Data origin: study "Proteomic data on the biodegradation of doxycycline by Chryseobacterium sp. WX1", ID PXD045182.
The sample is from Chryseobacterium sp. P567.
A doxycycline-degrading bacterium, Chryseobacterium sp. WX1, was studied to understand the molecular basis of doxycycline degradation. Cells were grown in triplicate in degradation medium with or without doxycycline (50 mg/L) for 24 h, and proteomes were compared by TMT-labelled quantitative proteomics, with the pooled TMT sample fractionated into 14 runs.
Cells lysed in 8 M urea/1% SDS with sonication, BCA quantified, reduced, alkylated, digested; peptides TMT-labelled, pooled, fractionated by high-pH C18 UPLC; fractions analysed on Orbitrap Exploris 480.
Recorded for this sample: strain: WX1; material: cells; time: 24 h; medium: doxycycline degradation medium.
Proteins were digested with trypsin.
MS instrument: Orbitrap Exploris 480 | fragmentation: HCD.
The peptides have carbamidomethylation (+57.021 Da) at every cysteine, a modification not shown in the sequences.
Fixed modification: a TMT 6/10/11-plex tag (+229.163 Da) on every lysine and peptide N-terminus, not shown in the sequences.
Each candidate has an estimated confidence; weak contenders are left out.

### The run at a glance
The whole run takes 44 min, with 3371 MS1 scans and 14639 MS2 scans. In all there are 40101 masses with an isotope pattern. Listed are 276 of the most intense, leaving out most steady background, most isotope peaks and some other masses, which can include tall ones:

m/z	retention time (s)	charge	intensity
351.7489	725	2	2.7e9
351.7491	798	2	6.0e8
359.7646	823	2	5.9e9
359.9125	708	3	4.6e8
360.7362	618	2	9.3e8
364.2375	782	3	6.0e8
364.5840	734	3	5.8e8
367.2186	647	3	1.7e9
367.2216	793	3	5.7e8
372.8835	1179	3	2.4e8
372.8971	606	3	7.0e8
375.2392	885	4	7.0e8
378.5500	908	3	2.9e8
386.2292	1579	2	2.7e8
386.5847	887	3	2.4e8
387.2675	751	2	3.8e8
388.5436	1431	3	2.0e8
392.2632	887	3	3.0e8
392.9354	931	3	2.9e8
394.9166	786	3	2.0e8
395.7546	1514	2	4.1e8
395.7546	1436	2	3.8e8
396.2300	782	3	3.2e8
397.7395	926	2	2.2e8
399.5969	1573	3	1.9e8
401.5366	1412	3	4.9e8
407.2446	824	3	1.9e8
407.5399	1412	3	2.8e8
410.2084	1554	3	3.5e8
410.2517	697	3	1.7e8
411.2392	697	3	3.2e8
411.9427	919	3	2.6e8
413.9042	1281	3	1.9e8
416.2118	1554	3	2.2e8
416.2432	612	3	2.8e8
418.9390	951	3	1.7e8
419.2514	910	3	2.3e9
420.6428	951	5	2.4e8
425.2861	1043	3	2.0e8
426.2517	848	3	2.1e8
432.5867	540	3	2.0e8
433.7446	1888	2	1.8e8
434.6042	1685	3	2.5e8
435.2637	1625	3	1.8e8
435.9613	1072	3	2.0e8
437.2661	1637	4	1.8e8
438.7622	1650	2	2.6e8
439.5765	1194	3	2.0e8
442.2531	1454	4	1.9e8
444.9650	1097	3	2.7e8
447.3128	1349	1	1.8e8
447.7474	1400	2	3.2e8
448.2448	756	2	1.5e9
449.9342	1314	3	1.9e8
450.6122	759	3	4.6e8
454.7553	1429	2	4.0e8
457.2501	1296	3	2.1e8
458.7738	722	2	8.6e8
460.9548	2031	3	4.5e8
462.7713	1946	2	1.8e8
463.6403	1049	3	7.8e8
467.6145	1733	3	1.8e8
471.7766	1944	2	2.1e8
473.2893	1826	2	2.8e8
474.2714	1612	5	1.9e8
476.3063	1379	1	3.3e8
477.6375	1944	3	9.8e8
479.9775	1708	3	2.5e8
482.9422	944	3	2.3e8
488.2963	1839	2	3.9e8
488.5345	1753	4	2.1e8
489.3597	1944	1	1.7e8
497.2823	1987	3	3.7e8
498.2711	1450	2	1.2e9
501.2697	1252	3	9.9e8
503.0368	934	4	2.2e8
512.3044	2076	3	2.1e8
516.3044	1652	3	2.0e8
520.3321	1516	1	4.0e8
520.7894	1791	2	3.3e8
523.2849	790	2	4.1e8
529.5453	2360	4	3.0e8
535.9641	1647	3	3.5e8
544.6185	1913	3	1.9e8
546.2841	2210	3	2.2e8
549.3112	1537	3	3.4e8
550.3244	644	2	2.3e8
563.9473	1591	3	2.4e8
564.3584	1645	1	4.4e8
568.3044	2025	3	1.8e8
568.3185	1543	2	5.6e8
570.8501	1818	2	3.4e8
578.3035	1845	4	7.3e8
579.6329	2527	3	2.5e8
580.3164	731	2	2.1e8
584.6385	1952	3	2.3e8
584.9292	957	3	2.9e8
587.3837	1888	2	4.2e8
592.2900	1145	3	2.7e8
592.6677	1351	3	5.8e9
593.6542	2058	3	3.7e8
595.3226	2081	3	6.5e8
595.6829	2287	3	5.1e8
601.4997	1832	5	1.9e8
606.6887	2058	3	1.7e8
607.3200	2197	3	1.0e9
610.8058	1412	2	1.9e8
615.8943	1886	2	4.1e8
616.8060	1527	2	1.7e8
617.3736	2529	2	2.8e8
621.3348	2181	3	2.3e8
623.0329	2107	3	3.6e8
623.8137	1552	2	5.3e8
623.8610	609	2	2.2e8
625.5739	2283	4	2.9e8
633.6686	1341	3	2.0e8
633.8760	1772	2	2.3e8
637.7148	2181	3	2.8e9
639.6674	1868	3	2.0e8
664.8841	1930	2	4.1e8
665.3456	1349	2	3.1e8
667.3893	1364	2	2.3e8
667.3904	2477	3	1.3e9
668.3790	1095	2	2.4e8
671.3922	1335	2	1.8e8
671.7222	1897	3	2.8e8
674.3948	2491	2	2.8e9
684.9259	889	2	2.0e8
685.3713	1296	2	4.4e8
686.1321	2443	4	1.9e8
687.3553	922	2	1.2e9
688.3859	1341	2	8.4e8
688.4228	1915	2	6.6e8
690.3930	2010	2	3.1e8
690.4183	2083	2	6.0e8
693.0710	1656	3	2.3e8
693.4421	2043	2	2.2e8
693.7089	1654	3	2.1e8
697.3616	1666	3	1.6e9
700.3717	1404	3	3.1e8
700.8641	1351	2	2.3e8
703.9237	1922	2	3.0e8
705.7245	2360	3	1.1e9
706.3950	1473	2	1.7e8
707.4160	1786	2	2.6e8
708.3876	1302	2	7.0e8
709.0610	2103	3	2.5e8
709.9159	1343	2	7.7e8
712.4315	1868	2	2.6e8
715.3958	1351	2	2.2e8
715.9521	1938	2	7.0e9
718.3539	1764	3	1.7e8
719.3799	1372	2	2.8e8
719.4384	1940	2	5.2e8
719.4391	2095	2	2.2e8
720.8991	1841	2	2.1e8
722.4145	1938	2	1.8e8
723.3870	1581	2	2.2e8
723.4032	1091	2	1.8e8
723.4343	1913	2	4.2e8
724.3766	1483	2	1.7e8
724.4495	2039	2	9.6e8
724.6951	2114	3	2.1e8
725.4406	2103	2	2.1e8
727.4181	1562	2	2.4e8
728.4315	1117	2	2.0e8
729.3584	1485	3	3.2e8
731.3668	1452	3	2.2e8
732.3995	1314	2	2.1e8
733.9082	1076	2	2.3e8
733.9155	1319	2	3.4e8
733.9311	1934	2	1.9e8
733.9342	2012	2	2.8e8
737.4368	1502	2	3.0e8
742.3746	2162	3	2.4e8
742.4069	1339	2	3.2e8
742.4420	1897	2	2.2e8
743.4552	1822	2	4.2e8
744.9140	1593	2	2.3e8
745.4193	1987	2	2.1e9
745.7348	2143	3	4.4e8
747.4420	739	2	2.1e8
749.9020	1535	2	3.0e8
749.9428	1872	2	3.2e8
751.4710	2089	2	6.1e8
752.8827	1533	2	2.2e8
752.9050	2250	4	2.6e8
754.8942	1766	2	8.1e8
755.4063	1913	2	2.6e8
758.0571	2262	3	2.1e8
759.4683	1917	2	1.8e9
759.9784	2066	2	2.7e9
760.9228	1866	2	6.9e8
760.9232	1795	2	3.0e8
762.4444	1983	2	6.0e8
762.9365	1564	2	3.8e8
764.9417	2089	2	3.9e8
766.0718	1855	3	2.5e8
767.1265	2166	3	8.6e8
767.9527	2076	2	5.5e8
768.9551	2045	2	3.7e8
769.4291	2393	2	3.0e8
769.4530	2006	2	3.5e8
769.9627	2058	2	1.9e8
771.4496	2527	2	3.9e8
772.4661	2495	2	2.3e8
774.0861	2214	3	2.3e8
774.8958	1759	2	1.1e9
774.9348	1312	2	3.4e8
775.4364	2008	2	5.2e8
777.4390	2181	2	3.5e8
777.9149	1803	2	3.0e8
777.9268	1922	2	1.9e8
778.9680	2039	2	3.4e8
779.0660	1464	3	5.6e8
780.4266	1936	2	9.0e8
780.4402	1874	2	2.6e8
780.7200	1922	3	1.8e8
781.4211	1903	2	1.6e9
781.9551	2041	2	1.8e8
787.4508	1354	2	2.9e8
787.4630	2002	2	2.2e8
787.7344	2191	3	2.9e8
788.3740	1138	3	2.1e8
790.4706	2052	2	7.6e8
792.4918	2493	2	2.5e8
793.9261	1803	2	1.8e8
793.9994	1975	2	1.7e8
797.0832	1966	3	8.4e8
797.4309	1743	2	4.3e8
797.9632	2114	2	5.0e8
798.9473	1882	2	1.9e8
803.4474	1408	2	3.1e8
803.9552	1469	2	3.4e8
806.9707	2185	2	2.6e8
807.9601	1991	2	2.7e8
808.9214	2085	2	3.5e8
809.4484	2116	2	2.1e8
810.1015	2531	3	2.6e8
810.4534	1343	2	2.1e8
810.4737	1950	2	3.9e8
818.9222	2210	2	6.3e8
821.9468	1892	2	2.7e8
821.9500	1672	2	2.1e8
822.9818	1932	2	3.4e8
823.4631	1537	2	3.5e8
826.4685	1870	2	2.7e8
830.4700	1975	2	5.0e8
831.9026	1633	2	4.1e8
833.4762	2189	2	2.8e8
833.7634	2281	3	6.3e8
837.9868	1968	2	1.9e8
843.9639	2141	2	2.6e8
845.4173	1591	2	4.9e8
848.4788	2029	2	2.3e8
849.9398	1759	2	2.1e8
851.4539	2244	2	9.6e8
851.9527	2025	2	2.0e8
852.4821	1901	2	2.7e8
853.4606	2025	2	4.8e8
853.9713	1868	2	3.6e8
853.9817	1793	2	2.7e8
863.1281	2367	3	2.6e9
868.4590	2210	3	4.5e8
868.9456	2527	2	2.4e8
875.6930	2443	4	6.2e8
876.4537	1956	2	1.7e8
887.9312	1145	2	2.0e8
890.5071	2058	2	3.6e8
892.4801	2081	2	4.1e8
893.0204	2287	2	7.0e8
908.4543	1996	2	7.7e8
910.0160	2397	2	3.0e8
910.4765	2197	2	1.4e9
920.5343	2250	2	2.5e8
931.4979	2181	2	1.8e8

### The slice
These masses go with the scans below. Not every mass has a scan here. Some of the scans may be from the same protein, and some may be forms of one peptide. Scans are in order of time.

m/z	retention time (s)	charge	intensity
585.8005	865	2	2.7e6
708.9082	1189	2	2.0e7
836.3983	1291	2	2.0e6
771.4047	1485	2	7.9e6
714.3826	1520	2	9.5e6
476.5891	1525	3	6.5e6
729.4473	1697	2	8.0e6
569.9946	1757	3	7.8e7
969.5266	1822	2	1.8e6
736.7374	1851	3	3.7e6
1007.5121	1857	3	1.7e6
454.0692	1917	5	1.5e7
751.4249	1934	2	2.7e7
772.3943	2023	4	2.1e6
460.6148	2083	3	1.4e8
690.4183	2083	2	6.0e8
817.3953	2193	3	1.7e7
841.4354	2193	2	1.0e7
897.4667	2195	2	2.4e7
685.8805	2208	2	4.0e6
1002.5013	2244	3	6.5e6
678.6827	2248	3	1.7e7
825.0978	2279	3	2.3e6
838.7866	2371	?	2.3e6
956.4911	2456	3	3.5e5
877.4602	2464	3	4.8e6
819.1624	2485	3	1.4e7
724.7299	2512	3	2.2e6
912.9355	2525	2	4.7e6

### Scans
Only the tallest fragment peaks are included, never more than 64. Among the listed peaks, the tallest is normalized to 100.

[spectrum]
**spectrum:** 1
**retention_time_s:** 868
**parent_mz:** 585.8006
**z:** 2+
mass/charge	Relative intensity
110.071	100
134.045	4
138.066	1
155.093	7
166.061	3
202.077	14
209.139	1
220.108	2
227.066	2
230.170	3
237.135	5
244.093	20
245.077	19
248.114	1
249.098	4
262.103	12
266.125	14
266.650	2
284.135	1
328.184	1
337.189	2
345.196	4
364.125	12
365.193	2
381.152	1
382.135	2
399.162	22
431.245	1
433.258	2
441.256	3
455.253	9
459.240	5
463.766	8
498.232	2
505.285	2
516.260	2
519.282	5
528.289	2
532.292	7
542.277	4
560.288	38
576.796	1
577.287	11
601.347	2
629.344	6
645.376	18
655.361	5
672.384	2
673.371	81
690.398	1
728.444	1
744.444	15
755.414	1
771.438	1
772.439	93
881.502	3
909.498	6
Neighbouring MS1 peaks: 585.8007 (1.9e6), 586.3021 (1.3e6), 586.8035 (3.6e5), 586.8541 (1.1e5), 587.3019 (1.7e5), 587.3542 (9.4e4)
Peak identities: 134.045: y1 +D, 262.103: y2 +Q, 399.162: y3 +H, 498.232: y4 +V, 345.196: b1 +D, 459.240: b2 +N, 560.288: b3 +T, 673.371: b4 +L, 772.439: b5 +V, 909.498: b6 +H, 455.253: b6^2, 519.282: b7^2 +Q, 244.093: y2-18, 245.077: y2-17, 381.152: y3-18, 382.135: y3-17, 542.277: b3-18, 655.361: b4-18, 755.414: b5-17, 431.245: a2, 532.292: a3, 645.376: a4, 744.444: a5, 881.502: a6, 576.796: parent-18^2, 577.287: parent-17^2, 209.139: internal VH-28, 237.135: internal VH, 266.125: internal HQ, 365.193: internal VHQ, 110.071: immonium H, 230.170: whole tag
Candidate peptides: {"DNTLVHQD": "99%"}

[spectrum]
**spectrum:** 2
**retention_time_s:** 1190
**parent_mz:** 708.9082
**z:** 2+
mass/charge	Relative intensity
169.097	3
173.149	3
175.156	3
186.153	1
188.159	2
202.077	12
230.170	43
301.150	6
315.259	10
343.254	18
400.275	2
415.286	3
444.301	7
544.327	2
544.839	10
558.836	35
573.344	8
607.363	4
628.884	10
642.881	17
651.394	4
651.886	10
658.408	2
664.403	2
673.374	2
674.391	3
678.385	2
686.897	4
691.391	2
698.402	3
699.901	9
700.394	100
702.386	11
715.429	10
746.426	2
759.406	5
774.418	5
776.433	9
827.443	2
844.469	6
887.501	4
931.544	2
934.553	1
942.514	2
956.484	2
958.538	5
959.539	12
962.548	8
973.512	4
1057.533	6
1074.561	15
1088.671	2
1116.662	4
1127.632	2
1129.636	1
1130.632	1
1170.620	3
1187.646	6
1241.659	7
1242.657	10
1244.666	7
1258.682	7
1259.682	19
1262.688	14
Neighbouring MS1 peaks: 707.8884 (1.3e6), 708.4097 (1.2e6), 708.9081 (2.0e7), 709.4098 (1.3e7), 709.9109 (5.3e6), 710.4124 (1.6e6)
Peak identities: 301.150: y3 +PAN, 658.408: y4 +K, 715.429: y5 +G, 844.469: y6 +E, 973.512: y7 +E, 1074.561: y8 +T, 343.254: b1 +L, 444.301: b2 +T, 573.344: b3 +E, 702.386: b4 +E, 759.406: b5 +G, 1116.662: b6 +K, 558.836: b6^2, 607.363: b7^2 +P, 642.881: b8^2 +A, 698.402: y5-17, 827.443: y6-17, 956.484: y7-17, 1057.533: y8-17, 315.259: a1, 674.391: a4, 1088.671: a6, 699.901: parent-18^2, 700.394: parent-17^2, 169.097: internal PA, 415.286: internal GK, 544.327: internal EGK, 673.374: internal EEGK, 230.170: whole tag
Candidate peptides: {"LTEEGKPAN": "99%"}

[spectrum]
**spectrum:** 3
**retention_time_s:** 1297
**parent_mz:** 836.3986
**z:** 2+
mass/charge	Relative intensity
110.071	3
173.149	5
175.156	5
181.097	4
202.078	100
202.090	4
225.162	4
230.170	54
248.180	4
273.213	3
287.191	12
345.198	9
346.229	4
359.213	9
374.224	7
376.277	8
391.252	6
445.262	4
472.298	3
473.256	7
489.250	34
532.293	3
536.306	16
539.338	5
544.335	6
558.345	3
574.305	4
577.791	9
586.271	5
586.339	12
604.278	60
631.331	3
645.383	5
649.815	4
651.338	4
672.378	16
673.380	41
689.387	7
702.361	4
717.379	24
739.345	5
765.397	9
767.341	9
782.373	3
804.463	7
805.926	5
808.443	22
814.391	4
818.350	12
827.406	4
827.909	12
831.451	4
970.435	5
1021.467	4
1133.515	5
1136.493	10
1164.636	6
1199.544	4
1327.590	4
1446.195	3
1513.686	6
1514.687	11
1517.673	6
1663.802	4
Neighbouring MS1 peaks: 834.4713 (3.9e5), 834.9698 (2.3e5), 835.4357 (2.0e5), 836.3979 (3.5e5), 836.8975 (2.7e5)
Peak identities: 376.277: y1 +K, 536.306: y2 +C, 651.338: y3 +D, 782.373: y4 +M, 970.435: y6 +GM, 1199.544: y9 +TGA, 1327.590: y10 +Q, 345.198: b1 +N[+0.9840], 473.256: b2 +Q, 574.305: b3 +T, 631.331: b4 +G, 702.361: b5 +A, 1021.467: b8 +GMM, 1136.493: b9 +D, 445.262: a2, 230.170: whole tag
Candidate peptides: {"N[+0.9840]QTGAGMMDCK": "90%"}

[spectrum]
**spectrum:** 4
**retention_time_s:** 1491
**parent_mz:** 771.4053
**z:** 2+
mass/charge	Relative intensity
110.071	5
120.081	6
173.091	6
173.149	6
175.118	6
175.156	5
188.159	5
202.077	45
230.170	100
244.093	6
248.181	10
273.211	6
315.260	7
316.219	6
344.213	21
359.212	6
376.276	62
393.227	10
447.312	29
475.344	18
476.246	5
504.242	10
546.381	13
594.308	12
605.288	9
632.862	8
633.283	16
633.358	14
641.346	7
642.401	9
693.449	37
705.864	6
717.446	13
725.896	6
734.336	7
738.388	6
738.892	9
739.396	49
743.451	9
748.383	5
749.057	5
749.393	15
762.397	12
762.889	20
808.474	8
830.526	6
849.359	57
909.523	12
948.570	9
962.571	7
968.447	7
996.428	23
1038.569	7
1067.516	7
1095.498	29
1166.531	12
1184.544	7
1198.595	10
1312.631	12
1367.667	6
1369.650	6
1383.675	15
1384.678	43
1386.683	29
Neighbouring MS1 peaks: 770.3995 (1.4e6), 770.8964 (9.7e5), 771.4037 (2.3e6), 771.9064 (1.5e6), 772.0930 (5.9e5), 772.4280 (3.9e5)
Peak identities: 376.276: y1 +K, 447.312: y2 +A, 546.381: y3 +V, 693.449: y4 +F, 808.474: y5 +D, 909.523: y6 +T, 1038.569: y7 +E, 1198.595: y8 +C, 344.213: b1 +N, 504.242: b2 +C, 633.283: b3 +E, 734.336: b4 +T, 849.359: b5 +D, 996.428: b6 +F, 1095.498: b7 +V, 1166.531: b8 +A, 316.219: a1, 476.246: a2, 605.288: a3, 762.397: parent-18^2, 762.889: parent-17^2, 120.081: immonium F, 230.170: whole tag
Candidate peptides: {"NCETDFVAK": "99%"}

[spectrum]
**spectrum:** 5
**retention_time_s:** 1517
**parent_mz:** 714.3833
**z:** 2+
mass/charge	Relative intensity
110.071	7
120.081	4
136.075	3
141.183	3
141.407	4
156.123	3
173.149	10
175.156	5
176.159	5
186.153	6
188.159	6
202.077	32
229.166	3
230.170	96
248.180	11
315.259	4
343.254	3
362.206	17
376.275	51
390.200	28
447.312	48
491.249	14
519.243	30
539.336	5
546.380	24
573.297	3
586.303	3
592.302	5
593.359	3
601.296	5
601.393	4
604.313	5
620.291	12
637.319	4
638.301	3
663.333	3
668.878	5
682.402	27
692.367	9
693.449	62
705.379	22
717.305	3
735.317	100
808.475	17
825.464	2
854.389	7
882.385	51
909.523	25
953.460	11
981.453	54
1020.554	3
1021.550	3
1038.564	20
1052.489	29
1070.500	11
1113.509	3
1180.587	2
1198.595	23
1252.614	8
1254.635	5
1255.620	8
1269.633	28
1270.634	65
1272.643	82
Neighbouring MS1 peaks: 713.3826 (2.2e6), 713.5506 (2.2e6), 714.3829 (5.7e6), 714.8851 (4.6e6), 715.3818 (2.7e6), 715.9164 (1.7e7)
Relative to scan 4, this peptide measures about 114.04 Da lighter. Recurring here: that scan's y1, y2, y3, y4, y5, y6 and y7. Shifted by that mass: scan 4's b2 to 390.200 (b1 here), b3 to 519.243 (b2 here), b4 to 620.291 (b3 here), b5 to 735.317 (b4 here), b6 to 882.385 (b5 here).
Peak identities: 376.275: y1 +K, 447.312: y2 +A, 546.380: y3 +V, 693.449: y4 +F, 808.475: y5 +D, 909.523: y6 +T, 1038.564: y7 +E, 390.200: b1 +C, 519.243: b2 +E, 620.291: b3 +T, 735.317: b4 +D, 882.385: b5 +F, 981.453: b6 +V, 1052.489: b7 +A, 1020.554: y7-18, 717.305: b4-18, 362.206: a1, 491.249: a2, 854.389: a5, 953.460: a6, 705.379: parent-18^2, 120.081: immonium F, 230.170: whole tag, 1021.550: y7-18 iso1
Candidate peptides: {"CETDFVAK": "99%"}

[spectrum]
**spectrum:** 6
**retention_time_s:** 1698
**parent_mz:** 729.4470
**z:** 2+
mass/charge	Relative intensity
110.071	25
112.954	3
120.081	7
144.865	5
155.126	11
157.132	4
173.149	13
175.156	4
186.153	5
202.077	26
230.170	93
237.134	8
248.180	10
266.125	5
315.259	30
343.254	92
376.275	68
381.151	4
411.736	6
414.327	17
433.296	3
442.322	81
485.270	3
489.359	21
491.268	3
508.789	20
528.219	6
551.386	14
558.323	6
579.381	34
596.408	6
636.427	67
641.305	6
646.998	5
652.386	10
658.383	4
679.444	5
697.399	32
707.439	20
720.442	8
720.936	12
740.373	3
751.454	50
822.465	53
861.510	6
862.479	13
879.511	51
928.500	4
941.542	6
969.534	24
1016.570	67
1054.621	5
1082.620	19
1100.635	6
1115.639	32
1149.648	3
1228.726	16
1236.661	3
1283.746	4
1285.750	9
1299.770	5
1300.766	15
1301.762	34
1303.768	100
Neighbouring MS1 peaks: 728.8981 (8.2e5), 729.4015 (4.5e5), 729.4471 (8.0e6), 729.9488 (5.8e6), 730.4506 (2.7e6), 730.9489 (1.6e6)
Peak identities: 376.275: y1 +K, 489.359: y2 +I, 636.427: y3 +F, 751.454: y4 +D, 879.511: y5 +Q, 1016.570: y6 +H, 508.789: y6^2, 1115.639: y7 +V, 558.323: y7^2, 343.254: b1 +L, 442.322: b2 +V, 579.381: b3 +H, 707.439: b4 +Q, 822.465: b5 +D, 411.736: b5^2, 969.534: b6 +F, 485.270: b6^2, 1082.620: b7 +I, 861.510: y5-18, 862.479: y5-17, 315.259: a1, 414.327: a2, 551.386: a3, 679.444: a4, 941.542: a6, 1054.621: a7, 720.442: parent-18^2, 720.936: parent-17^2, 237.134: internal VH, 266.125: internal HQ, 381.151: internal HQD, 528.219: internal HQDF, 110.071: immonium H, 120.081: immonium F, 230.170: whole tag
Candidate peptides: {"LVHQDFIK": "99%"}

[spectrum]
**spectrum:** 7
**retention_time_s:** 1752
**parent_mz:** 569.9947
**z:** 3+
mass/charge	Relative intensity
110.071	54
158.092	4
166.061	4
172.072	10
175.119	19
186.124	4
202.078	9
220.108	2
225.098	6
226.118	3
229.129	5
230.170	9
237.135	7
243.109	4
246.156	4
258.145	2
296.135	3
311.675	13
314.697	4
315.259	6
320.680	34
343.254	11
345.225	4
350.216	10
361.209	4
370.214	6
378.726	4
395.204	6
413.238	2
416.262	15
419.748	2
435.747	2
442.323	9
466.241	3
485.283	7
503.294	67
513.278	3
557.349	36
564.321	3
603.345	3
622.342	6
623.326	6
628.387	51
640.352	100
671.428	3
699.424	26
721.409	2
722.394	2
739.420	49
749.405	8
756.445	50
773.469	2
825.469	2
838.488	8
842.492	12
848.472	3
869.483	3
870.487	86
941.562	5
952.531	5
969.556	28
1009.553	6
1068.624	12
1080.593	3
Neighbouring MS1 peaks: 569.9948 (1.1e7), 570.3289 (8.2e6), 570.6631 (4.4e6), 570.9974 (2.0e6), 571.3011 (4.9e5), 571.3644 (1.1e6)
Peak identities: 175.119: y1 +R, 246.156: y2 +A, 345.225: y3 +V, 416.262: y4 +A, 503.294: y5 +S, 640.352: y6 +H, 320.680: y6^2, 739.420: y7 +V, 370.214: y7^2, 838.488: y8 +V, 419.748: y8^2, 952.531: y9 +N, 1009.553: y10 +G, 1080.593: y11 +A, 343.254: b1 +I, 442.323: b2 +V, 557.349: b3 +D, 628.387: b4 +A, 699.424: b5 +A, 756.445: b6 +G, 870.487: b7 +N, 969.556: b8 +V, 1068.624: b9 +V, 603.345: b10^2 +H, 158.092: y1-17, 229.129: y2-17, 485.283: y5-18, 622.342: y6-18, 623.326: y6-17, 311.675: y6-18^2, 721.409: y7-18, 722.394: y7-17, 361.209: y7-18^2, 315.259: a1, 671.428: a5, 842.492: a7, 941.562: a8, 564.321: parent-17^3, 172.072: internal GN, 225.098: internal HS, 237.135: internal VH, 243.109: internal AGN, 258.145: internal SAV, 296.135: internal HSA, 395.204: internal VHSA, 110.071: immonium H, 230.170: whole tag
Candidate peptides: {"IVDAAGNVVHSAVAR": "99%"}

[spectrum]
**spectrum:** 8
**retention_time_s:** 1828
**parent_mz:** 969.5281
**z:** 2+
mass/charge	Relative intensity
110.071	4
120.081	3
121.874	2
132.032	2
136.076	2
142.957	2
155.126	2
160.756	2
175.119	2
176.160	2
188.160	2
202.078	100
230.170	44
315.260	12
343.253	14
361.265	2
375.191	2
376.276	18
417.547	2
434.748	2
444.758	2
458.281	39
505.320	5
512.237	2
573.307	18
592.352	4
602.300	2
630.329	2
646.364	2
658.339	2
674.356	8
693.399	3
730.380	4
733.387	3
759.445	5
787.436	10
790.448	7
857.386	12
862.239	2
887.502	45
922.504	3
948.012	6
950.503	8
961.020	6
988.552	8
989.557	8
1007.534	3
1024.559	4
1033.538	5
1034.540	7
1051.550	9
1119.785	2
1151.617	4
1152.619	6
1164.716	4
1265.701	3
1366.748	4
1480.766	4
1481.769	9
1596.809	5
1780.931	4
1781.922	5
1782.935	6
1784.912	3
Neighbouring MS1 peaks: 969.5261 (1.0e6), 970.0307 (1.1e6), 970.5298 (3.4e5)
Peak identities: 376.276: y1 +K, 505.320: y2 +E, 592.352: y3 +S, 693.399: y4 +T, 790.448: y5 +P, 887.502: y6 +P, 988.552: y7 +T, 1151.617: y8 +Y, 1480.766: y11 +DTI, 343.253: b1 +I, 458.281: b2 +N[+0.9840], 573.307: b3 +D, 674.356: b4 +T, 787.436: b5 +I, 950.503: b6 +Y, 1051.550: b7 +T, 1033.538: b7-18, 315.260: a1, 646.364: a4, 759.445: a5, 922.504: a6, 961.020: parent-17^2, 512.237: internal PPTSE, 136.076: immonium Y, 230.170: whole tag, 989.557: y7 iso1
Candidate peptides: {"IN[+0.9840]DTIYTPPTSEK": "99%"}

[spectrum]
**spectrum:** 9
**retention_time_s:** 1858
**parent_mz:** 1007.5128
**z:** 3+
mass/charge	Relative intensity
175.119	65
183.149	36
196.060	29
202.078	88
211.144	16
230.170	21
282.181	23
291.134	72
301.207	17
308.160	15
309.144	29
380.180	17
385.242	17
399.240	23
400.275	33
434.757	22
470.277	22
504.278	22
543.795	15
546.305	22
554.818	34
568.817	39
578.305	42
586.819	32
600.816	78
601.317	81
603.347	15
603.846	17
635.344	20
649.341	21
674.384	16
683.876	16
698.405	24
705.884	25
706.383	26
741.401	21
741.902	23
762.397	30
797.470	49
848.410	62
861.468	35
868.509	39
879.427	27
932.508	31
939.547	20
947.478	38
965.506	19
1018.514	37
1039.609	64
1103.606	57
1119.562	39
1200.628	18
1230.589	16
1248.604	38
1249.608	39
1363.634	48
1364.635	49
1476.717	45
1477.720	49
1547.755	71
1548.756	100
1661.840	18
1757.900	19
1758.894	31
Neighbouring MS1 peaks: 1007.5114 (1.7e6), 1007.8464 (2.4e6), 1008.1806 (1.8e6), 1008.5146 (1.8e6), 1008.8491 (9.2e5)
Peak identities: 175.119: y1 +R, 504.278: y4 +TID, 848.410: y7 +SQE, 947.478: y8 +V, 1018.514: y9 +A, 301.207: b1 +A, 400.275: b2 +V, 762.397: b5 +SM[+15.9949]Q, 861.468: b6 +V, 932.508: b7 +A, 1249.608: b10 +AMN[+0.9840], 1758.894: b15, 308.160: y5-18^2, 698.405: b5-64, 797.470: b6-64, 868.509: b7-64, 939.547: b8-64, 282.181: internal PIA, 230.170: whole tag
Candidate peptides: {"AVSM[+15.9949]QVAAMN[+0.9840]PIALDENAVSQETIDR via the M+1 peak": "65%", "AVSM[+15.9949]QVAAMNPIALDENAVSQETIDR via the M+2 peak": "20%"}

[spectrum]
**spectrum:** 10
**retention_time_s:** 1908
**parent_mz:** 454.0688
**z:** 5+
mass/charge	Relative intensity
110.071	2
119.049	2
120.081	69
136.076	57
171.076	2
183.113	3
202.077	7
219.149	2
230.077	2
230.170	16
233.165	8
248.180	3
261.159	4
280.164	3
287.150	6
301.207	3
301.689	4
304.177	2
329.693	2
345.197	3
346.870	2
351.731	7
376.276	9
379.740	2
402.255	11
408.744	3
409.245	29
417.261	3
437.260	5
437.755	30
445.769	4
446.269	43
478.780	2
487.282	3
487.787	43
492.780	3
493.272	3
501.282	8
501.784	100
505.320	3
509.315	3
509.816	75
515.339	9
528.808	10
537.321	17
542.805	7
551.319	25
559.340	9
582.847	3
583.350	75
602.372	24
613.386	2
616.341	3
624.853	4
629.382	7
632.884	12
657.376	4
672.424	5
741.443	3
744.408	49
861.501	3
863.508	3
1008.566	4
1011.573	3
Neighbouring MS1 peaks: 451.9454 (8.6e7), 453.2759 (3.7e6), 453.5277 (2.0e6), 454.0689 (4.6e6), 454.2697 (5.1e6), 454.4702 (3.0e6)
Peak identities: 376.276: y1 +K, 505.320: y2 +E, 602.372: y3 +P, 301.689: y3^2, 379.740: y4^2 +R, 509.816: y6^2 +LF, 583.350: y7^2 +F, 632.884: y8^2 +V, 345.197: b1 +D, 351.731: b2^2 +K, 409.245: b3^2 +D, 437.755: b4^2 +G, 501.784: b5^2 +Q, 551.319: b6^2 +V, 624.853: b7^2 +F, 741.443: y4-17, 492.780: b5-18^2, 493.272: b5-17^2, 542.805: b6-17^2, 616.341: b7-17^2, 233.165: internal FL-28, 261.159: internal FL, 304.177: internal FR, 417.261: internal LFR, 120.081: immonium F, 230.170: whole tag
Candidate peptides: {"DKDGQVFLFRPEK": "99%"}

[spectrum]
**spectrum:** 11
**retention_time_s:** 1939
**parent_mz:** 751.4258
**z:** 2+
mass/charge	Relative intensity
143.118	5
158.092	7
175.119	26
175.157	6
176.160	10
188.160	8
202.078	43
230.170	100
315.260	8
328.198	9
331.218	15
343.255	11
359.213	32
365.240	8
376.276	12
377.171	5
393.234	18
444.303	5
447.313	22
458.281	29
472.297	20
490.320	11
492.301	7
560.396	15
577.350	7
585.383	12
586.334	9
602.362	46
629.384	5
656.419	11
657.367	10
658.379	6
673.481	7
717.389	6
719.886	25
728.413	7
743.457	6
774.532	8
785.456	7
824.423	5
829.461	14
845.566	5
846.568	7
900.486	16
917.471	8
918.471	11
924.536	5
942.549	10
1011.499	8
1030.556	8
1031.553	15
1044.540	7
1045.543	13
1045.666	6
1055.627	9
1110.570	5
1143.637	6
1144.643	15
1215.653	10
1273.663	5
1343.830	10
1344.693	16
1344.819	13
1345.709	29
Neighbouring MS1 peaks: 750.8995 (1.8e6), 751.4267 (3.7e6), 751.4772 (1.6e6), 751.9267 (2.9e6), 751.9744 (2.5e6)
Peak identities: 175.119: y1 +R, 602.362: y6, 717.389: y7 +D, 917.471: y9 +AE, 1030.556: y10 +L, 1143.637: y11 +L, 359.213: b1 +E, 472.297: b2 +L, 585.383: b3 +L, 656.419: b4 +A, 785.456: b5 +E, 900.486: b6 +D, 1044.540: b8 +GS, 158.092: y1-17, 328.198: y3-17, 331.218: a1, 444.303: a2, 230.170: whole tag
Candidate peptides: {"ELLAEDGSIGIR": "99%"}

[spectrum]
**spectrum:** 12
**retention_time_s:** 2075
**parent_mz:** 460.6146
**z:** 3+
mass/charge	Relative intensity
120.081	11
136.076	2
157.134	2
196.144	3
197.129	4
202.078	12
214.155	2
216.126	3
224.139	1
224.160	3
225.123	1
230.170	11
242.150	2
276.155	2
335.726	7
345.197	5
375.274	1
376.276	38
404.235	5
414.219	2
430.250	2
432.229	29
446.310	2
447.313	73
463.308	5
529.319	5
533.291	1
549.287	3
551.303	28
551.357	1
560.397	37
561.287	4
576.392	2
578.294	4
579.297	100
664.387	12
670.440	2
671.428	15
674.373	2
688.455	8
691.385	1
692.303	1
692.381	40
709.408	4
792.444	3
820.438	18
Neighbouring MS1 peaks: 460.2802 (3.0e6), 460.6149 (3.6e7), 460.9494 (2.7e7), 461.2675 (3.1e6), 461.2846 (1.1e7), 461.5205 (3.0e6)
Peak identities: 376.276: y1 +K, 447.313: y2 +A, 224.160: y2^2, 560.397: y3 +L, 688.455: y4 +Q, 345.197: b1 +D, 432.229: b2 +S, 579.297: b3 +F, 692.381: b4 +I, 820.438: b5 +Q, 670.440: y4-18, 671.428: y4-17, 414.219: b2-18, 561.287: b3-18, 674.373: b4-18, 404.235: a2, 551.303: a3, 664.387: a4, 792.444: a5, 214.155: internal IQ-28, 242.150: internal IQ, 120.081: immonium F, 230.170: whole tag
Candidate peptides: {"DSFIQLAK": "99%"}

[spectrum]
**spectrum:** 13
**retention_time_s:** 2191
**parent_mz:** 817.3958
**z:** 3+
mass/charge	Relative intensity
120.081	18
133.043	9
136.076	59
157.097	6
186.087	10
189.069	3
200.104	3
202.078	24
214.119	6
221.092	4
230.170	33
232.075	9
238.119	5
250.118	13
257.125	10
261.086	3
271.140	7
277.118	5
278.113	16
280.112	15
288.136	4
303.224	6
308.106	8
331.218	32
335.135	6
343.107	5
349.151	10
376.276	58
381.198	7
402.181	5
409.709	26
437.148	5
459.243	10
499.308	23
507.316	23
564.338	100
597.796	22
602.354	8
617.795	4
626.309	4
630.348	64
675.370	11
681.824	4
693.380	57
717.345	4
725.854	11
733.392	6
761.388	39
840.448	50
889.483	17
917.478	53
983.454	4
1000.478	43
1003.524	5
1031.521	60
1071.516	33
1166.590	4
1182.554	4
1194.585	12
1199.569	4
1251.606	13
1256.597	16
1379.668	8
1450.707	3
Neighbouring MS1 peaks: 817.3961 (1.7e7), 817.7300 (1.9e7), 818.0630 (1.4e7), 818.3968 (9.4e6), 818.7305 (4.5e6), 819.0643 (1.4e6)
Peak identities: 376.276: y1 +K, 507.316: y2 +M, 564.338: y3 +G, 693.380: y4 +E, 840.448: y5 +F, 1000.478: y6 +C, 1071.516: y7 +A, 1199.569: y8 +Q, 1256.597: y9 +G, 331.218: b1 +T, 499.308: b3 +PA, 630.348: b4 +M, 761.388: b5 +M, 917.478: b7 +GV, 1031.521: b8 +N, 1194.585: b9 +Y, 1251.606: b10 +G, 1379.668: b11 +Q, 1450.707: b12 +A, 675.370: y4-18, 983.454: y6-17, 1182.554: y8-17, 303.224: a1, 602.354: a4, 733.392: a5, 889.483: a7, 1003.524: a8, 1166.590: a9, 157.097: internal GV, 186.087: internal GQ, 189.069: internal MG, 200.104: internal QA, 214.119: internal VN, 221.092: internal YG, 232.075: internal AC, 250.118: internal NY-28, 257.125: internal GQA, 271.140: internal GVN, 277.118: internal FE, 278.113: internal NY, 280.112: internal CF-28, 288.136: internal MGV, 308.106: internal CF, 335.135: internal NYG, 349.151: internal YGQ, 402.181: internal MGVN, 437.148: internal CFE, 120.081: immonium F, 133.043: immonium C(cam), 136.076: immonium Y, 230.170: whole tag
Candidate peptides: {"TPAMMGVNYGQACFEGMK": "99%"}

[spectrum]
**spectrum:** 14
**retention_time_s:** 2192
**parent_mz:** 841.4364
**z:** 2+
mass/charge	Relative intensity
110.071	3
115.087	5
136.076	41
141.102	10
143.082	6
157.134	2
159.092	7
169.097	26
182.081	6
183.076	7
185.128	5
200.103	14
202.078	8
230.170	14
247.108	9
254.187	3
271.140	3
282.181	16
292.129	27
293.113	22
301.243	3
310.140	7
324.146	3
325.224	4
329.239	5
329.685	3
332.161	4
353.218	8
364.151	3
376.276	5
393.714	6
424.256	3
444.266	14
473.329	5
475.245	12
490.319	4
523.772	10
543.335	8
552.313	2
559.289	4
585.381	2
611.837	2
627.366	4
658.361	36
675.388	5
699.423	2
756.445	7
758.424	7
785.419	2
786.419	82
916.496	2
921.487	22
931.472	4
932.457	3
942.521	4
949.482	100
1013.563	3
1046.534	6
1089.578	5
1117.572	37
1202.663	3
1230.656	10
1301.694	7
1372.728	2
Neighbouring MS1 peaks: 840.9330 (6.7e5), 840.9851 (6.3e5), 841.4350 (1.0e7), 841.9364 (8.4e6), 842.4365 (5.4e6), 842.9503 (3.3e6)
Peak identities: 182.081: y1 +Y, 310.140: y2 +Q, 329.239: b1 +V, 444.266: b2 +D, 543.335: b3 +V, 658.361: b4 +D, 786.419: b5 +Q, 949.482: b6 +Y, 1046.534: b7 +P, 1117.572: b8 +A, 1230.656: b9 +I, 1301.694: b10 +A, 1372.728: b11 +A, 292.129: y2-18, 293.113: y2-17, 364.151: y3-17, 931.472: b6-18, 932.457: b6-17, 301.243: a1, 758.424: a5, 921.487: a6, 1089.578: a8, 1202.663: a9, 115.087: internal AA-28, 141.102: internal PA-28, 143.082: internal AA, 157.134: internal AI-28, 169.097: internal PA, 185.128: internal AI, 200.103: internal AQ, 271.140: internal AAQ, 282.181: internal PAI, 332.161: internal YPA, 353.218: internal PAIA, 424.256: internal PAIAA, 552.313: internal PAIAAQ, 136.076: immonium Y, 230.170: whole tag
Candidate peptides: {"VDVDQYPAIAAQY": "50%", "VDVDQYPALAAQY": "50%"}

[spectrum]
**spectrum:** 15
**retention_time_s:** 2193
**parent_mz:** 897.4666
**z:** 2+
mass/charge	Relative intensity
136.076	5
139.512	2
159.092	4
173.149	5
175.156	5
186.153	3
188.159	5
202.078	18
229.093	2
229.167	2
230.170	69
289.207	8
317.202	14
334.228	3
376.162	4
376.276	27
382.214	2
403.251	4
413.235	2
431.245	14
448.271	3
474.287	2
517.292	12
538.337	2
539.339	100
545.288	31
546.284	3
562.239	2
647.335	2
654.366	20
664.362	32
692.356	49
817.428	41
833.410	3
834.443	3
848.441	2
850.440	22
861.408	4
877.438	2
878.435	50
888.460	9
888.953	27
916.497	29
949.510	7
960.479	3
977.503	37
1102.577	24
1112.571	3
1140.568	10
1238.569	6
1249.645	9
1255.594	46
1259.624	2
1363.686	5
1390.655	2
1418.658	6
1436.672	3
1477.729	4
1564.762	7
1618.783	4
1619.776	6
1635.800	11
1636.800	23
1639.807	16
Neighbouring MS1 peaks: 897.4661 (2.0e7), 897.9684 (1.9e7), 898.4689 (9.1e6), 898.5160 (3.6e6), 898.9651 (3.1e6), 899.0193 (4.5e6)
Peak identities: 376.276: y1 +K, 539.339: y2 +Y, 654.366: y3 +D, 817.428: y4 +Y, 916.497: y5 +V, 1102.577: y6 +W, 1249.645: y7 +F, 1363.686: y8 +N, 1477.729: y9 +N, 317.202: b1 +S, 431.245: b2 +N, 545.288: b3 +N, 692.356: b4 +F, 878.435: b5 +W, 977.503: b6 +V, 1140.568: b7 +Y, 1255.594: b8 +D, 1418.658: b9 +Y, 413.235: b2-18, 861.408: b5-17, 960.479: b6-17, 1238.569: b8-17, 289.207: a1, 403.251: a2, 517.292: a3, 664.362: a4, 850.440: a5, 949.510: a6, 1112.571: a7, 1390.655: a9, 888.460: parent-18^2, 888.953: parent-17^2, 229.093: internal NN, 376.162: internal NNF, 562.239: internal NNFW, 136.076: immonium Y, 159.092: immonium W, 230.170: whole tag
Candidate peptides: {"SNNFWVYDYK": "99%"}

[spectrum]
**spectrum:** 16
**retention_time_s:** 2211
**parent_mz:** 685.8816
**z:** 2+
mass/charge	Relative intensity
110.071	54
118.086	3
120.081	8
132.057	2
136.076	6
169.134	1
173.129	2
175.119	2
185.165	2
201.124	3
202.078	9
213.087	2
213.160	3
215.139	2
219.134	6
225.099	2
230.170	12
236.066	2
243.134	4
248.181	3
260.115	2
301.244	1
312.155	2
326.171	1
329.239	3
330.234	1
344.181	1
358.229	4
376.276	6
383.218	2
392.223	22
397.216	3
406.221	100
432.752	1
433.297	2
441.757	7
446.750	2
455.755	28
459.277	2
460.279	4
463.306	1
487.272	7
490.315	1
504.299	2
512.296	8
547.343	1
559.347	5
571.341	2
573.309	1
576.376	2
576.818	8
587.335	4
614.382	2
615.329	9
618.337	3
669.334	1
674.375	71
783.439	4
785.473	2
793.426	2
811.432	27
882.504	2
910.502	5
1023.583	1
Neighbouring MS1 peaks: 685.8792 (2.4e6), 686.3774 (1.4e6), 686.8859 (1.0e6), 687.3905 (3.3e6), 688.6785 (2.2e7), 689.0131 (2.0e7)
Peak identities: 118.086: y1 +V, 219.134: y2 +T, 329.239: b1 +V, 460.279: b2 +M, 559.347: b3 +V, 674.375: b4 +D, 811.432: b5 +H, 406.221: b5^2, 910.502: b6 +V, 455.755: b6^2, 1023.583: b7 +L, 512.296: b7^2, 576.818: b8^2 +E, 201.124: y2-18, 793.426: b5-18, 397.216: b5-18^2, 446.750: b6-18^2, 618.337: b9-18^2, 301.244: a1, 783.439: a5, 882.504: a6, 185.165: internal VL-28, 213.160: internal VL, 215.139: internal LE-28, 243.134: internal LE, 326.171: internal LET-18, 344.181: internal LET, 110.071: immonium H, 230.170: whole tag
Candidate peptides: {"VMVDHVLETV": "99%"}

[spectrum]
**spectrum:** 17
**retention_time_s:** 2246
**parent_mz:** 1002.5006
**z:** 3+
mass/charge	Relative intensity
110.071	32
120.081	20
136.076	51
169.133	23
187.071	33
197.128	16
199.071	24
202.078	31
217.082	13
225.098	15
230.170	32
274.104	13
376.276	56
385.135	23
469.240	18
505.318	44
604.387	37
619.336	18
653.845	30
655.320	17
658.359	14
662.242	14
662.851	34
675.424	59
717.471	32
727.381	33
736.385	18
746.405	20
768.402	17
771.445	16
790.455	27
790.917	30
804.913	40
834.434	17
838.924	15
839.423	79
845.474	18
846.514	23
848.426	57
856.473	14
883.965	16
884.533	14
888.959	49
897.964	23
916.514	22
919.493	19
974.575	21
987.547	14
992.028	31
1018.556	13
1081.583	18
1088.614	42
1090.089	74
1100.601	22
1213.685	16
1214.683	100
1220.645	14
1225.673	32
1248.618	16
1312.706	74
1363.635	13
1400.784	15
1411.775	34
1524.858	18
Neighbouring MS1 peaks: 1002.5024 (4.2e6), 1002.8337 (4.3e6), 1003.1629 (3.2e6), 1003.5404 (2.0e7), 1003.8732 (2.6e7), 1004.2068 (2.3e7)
Peak identities: 1363.635: y12, 746.405: b5, 845.474: b6 +V, 916.514: b7 +A, 987.547: b8 +A, 1248.618: b10 +M[+15.9949]N, 230.170: whole tag
Candidate peptides: {"AVSMQVAAM[+15.9949]NPIALDETAVSQETIDR": "55%"}

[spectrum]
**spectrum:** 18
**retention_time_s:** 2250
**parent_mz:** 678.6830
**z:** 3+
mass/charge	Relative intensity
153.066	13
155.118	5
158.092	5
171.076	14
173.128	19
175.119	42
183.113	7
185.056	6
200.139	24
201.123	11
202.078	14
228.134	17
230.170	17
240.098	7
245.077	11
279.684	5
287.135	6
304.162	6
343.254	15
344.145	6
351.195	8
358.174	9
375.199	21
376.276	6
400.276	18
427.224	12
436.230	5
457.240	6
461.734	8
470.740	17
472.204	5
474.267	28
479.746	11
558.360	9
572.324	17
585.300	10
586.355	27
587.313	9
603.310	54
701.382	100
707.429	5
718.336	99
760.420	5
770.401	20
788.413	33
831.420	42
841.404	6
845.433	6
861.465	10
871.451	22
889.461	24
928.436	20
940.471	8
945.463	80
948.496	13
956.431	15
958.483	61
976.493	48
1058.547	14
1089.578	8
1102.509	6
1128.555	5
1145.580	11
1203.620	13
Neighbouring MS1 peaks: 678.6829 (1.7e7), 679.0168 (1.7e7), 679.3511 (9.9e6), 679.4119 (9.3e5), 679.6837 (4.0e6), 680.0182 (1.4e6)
Peak identities: 175.119: y1 +R, 304.162: y2 +E, 375.199: y3 +A, 474.267: y4 +V, 603.310: y5 +E, 718.336: y6 +D, 831.420: y7 +I, 945.463: y8 +N, 1058.547: y9 +I, 1145.580: y10 +S, 343.254: b1 +L, 400.276: b2 +G, 586.355: b3 +W, 701.382: b4 +D, 788.413: b5 +S, 889.461: b6 +T, 976.493: b7 +S, 1089.578: b8 +I, 1203.620: b9 +N, 158.092: y1-17, 287.135: y2-17, 358.174: y3-17, 457.240: y4-17, 585.300: y5-18, 928.436: y8-17, 1128.555: y10-17, 770.401: b5-18, 871.451: b6-18, 958.483: b7-18, 558.360: a3, 760.420: a5, 861.465: a6, 948.496: a7, 173.128: internal SI-28, 183.113: internal SI-18, 200.139: internal IN-28, 201.123: internal SI, 228.134: internal IN, 245.077: internal DE, 344.145: internal DEV, 472.204: internal NIDE, 230.170: whole tag
Candidate peptides: {"LGWDSTSINIDEVAER": "99%"}

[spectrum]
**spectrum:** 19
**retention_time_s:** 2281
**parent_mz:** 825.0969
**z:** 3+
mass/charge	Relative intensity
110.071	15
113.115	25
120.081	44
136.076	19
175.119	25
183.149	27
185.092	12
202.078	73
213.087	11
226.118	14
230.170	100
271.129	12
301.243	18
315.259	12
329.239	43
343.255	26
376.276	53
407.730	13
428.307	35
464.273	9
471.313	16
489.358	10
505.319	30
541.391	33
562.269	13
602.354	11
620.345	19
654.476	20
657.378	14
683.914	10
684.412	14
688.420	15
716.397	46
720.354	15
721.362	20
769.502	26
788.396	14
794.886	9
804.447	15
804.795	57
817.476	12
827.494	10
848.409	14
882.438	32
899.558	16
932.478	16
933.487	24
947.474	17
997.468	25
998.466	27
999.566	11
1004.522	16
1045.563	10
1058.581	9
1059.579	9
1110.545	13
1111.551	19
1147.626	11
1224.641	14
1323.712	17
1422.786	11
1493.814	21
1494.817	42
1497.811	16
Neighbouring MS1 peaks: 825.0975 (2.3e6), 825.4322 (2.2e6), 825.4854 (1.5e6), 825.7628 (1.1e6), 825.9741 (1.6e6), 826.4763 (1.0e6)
Peak identities: 175.119: y1 +R, 848.409: y7, 947.474: y8 +V, 329.239: b1 +V, 471.313: b3 +AA, 602.354: b4 +M, 716.397: b5 +N, 301.243: a1, 230.170: whole tag
Candidate peptides: {"VAAMNPIALDETAVSQETIDR": "80%"}

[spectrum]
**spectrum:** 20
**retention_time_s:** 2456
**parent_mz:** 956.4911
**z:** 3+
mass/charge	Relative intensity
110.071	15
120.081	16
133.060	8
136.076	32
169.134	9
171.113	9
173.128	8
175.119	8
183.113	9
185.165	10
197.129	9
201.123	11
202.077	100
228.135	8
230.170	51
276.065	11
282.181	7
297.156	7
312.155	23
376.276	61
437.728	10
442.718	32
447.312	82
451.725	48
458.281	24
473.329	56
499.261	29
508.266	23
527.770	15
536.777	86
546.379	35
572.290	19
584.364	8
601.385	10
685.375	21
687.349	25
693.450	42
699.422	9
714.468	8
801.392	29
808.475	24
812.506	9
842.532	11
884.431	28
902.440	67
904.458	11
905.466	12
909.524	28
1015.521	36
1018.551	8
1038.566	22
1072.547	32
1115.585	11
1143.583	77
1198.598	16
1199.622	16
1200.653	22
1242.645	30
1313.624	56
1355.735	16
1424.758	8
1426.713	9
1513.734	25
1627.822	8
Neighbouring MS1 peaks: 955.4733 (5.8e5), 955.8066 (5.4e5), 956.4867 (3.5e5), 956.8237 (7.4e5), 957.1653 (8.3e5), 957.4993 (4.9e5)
Relative to scan 4, the neutral mass is about 1325.66 Da heavier. The peaks in common include that scan's y1, y2, y3, y4, y5, y6, y7 and y8.
Peak identities: 376.276: y1 +K, 447.312: y2 +A, 546.379: y3 +V, 693.450: y4 +F, 808.475: y5 +D, 909.524: y6 +T, 1038.566: y7 +E, 1198.598: y8 +C, 687.349: b4, 801.392: b5 +N, 902.440: b6 +T, 1015.521: b7 +L, 1072.547: b8 +G, 1143.583: b9 +A, 1242.645: b10 +V, 1355.735: b11 +I, 884.431: b6-18, 1424.758: b12-18, 1115.585: a9, 171.113: internal LG, 173.128: internal IS-28, 183.113: internal IS-18, 201.123: internal IS, 228.135: internal LN, 120.081: immonium F, 230.170: whole tag
Candidate peptides: {"VNEDNTLGAVISLNCETDFVAK": "90%"}

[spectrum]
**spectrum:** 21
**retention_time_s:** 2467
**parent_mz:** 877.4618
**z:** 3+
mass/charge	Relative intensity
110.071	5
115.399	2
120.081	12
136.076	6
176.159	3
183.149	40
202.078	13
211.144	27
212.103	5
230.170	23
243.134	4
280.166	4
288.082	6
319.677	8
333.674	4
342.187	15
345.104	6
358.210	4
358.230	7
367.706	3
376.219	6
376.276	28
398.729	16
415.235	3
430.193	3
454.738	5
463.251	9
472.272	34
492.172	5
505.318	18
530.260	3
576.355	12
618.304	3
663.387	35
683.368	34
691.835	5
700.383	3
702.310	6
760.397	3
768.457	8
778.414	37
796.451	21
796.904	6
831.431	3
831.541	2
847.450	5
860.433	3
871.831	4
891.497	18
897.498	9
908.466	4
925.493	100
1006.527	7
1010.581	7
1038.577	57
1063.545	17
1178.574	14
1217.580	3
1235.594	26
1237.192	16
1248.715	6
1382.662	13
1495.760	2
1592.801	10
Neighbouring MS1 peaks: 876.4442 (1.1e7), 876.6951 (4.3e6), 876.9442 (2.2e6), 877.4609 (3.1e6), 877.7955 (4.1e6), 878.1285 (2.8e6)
Peak identities: 376.276: y1 +K, 505.318: y2 +E, 576.355: y3 +A, 663.387: y4 +S, 778.414: y5 +D, 891.497: y6 +I, 1006.527: y7 +D, 1063.545: y8 +G, 1178.574: y9 +N[+0.9840], 1235.594: y10 +G, 618.304: y10^2, 1382.662: y11 +F, 691.835: y11^2, 1495.760: y12 +I, 1592.801: y13 +P, 796.904: y13^2, 358.230: b1 +Q, 472.272: b2 +N, 683.368: b4 +PN, 796.451: b5 +I, 925.493: b6 +E, 1038.577: b7 +I, 1248.715: b9 +PI, 280.166: y3-17^2, 760.397: y5-18, 1217.580: y10-18, 908.466: b6-17, 768.457: a5, 897.498: a6, 1010.581: a7, 183.149: internal IP-28, 211.144: internal IP, 212.103: internal NP, 243.134: internal IE, 288.082: internal N[+0.9840]GD, 345.104: internal GN[+0.9840]GD, 358.210: internal PIF, 415.235: internal PIFG, 530.260: internal PIFGN[+0.9840], 120.081: immonium F, 230.170: whole tag
Candidate peptides: {"QNPNIEIPIFGN[+0.9840]GDIDSAEK": "99%"}

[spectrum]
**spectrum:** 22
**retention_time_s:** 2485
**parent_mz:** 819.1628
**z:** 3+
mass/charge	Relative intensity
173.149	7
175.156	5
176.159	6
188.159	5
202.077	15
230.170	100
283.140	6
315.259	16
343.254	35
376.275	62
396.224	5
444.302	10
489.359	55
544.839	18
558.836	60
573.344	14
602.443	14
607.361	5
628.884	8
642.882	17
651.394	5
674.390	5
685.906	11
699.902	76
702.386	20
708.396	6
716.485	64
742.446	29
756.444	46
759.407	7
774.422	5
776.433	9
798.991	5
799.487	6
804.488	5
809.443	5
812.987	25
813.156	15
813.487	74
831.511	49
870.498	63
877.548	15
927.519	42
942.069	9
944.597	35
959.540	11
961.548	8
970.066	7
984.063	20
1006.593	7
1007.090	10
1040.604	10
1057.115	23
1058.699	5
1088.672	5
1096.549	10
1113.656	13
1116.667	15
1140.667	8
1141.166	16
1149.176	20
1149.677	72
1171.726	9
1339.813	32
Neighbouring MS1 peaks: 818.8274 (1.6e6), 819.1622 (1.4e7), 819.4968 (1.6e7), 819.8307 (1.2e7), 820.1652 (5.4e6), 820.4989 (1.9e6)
Compared with scan 2, the neutral mass is about 1038.66 Da heavier. Recurring here: scan 2's b2, b3, b4, b5, b6, b6^2, b7^2 and b8^2. Moved by the same mass: scan 2's y3 to 1339.813 (y10 here).
Peak identities: 376.275: y1 +K, 489.359: y2 +L, 602.443: y3 +I, 716.485: y4 +N, 831.511: y5 +D, 944.597: y6 +I, 1171.726: y8 +NI, 1339.813: y10 +PA, 877.548: y12^2 +GK, 942.069: y13^2 +E, 1006.593: y14^2 +E, 1057.115: y15^2 +T, 343.254: b1 +L, 444.302: b2 +T, 573.344: b3 +E, 702.386: b4 +E, 759.407: b5 +G, 1116.667: b6 +K, 558.836: b6^2, 607.361: b7^2 +P, 642.882: b8^2 +A, 699.902: b9^2 +N, 756.444: b10^2 +I, 812.987: b11^2 +I, 870.498: b12^2 +D, 927.519: b13^2 +N, 984.063: b14^2 +I, 1040.604: b15^2 +L, 315.259: a1, 674.390: a4, 1088.672: a6, 813.156: parent-18^3, 813.487: parent-17^3, 283.140: internal PAN, 396.224: internal PANI, 230.170: whole tag, 1007.090: y14^2 iso1
Candidate peptides: {"LTEEGKPANIIDNILK": "99%"}

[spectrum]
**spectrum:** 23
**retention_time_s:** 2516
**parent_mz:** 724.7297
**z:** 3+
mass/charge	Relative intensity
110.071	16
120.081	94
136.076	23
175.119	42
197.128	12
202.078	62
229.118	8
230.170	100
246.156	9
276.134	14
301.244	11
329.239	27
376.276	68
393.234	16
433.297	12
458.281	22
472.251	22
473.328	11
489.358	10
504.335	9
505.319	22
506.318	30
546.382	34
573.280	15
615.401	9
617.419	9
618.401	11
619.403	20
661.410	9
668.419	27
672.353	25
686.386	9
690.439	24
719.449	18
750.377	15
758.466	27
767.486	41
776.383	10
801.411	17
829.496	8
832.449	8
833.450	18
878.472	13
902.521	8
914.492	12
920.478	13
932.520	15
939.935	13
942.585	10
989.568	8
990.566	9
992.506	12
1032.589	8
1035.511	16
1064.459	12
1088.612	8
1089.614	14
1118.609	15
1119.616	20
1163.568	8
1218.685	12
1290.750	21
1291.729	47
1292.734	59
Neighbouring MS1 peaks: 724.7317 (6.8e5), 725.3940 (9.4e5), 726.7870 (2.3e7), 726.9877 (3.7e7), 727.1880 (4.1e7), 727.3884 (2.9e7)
Peak identities: 175.119: y1 +R, 750.377: y6, 920.478: y8 +GL, 1035.511: y9 +N[+0.9840], 1163.568: y10 +Q, 329.239: b1 +V, 458.281: b2 +E, 668.419: b4 +PI, 767.486: b5 +V, 573.280: y10-18^2, 301.244: a1, 120.081: immonium F, 230.170: whole tag
Candidate peptides: {"VEPIVIEQN[+0.9840]GLGEELFR": "55%"}

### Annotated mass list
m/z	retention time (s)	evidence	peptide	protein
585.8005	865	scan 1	DNTLVHQD	tsf
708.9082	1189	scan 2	LTEEGKPAN	tsf
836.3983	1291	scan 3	N[+0.9840]QTGAGMMDCK	tsf
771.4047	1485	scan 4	NCETDFVAK	tsf
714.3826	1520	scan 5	CETDFVAK	tsf
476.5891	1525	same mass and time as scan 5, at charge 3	CETDFVAK	tsf
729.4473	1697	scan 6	LVHQDFIK	tsf
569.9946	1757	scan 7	IVDAAGNVVHSAVAR	T9SS type A sorting domain-containing protein (A0A411DPX4)
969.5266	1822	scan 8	IN[+0.9840]DTIYTPPTSEK	Branched-chain-amino-acid aminotransferase (A0A411DT64)
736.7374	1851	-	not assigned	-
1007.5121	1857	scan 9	AVSM[+15.9949]QVAAMN[+0.9840]PIALDENAVSQETIDR via the M+1 peak (uncertain)	a variant or close relative of tsf
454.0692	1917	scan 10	DKDGQVFLFRPEK	Branched-chain-amino-acid aminotransferase (A0A411DT64)
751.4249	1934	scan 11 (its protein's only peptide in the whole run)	ELLAEDGSIGIR	L-threonylcarbamoyladenylate synthase (A0A4U8VXN2) (rests on one peptide)
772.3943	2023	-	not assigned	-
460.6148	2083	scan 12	DSFIQLAK	Branched-chain-amino-acid aminotransferase (A0A411DT64)
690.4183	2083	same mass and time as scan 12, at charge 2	DSFIQLAK	Branched-chain-amino-acid aminotransferase (A0A411DT64)
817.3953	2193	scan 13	TPAMMGVNYGQACFEGMK	Branched-chain-amino-acid aminotransferase (A0A411DT64)
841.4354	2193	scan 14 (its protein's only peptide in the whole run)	VDVDQYPAIAAQY (I or L uncertain)	Thioredoxin (A0AAD0YTS6) (rests on one peptide)
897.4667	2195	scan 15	SNNFWVYDYK	T9SS type A sorting domain-containing protein (A0A411DPX4)
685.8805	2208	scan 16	VMVDHVLETV	Branched-chain-amino-acid aminotransferase (A0A411DT64)
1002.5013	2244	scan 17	AVSMQVAAM[+15.9949]NPIALDETAVSQETIDR (uncertain)	tsf, if the peptide is right
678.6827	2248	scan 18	LGWDSTSINIDEVAER	dusB
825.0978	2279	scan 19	VAAMNPIALDETAVSQETIDR (uncertain)	tsf, if the peptide is right
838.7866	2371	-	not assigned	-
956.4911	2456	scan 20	VNEDNTLGAVISLNCETDFVAK	tsf
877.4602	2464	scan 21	QNPNIEIPIFGN[+0.9840]GDIDSAEK	dusB
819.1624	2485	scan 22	LTEEGKPANIIDNILK	tsf
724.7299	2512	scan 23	VEPIVIEQN[+0.9840]GLGEELFR (uncertain)	T9SS type A sorting domain-containing protein (A0A411DPX4), if the peptide is right
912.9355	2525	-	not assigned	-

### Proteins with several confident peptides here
- Scans 1, 2, 3, 4, 5, 6, 9, 20 and 22: 9 peptides of Elongation factor Ts (tsf, A0A411DHV7, Chryseobacterium indologenes) or of its close relatives. Scans 17 and 19 may belong here too.
- Scans 7 and 15: 2 peptides of T9SS type A sorting domain-containing protein (EU348_14810, A0A411DPX4, Chryseobacterium indologenes). These scans cover residues 492-501 and 694-708 of its 750 residues. Scan 23 may belong here too.
- Scans 8, 10, 12, 13 and 16: 5 peptides of Branched-chain-amino-acid aminotransferase (EU348_21215, A0A411DT64, Chryseobacterium indologenes). These scans cover residues 53-70, 74-86, 235-247, 255-262 and 347-356 of its 356 residues.
- Scans 18 and 21: 2 peptides of tRNA-dihydrouridine synthase (dusB, A0AAD0Z0H3, Chryseobacterium indologenes). These scans cover residues 144-159 and 193-212 of its 331 residues.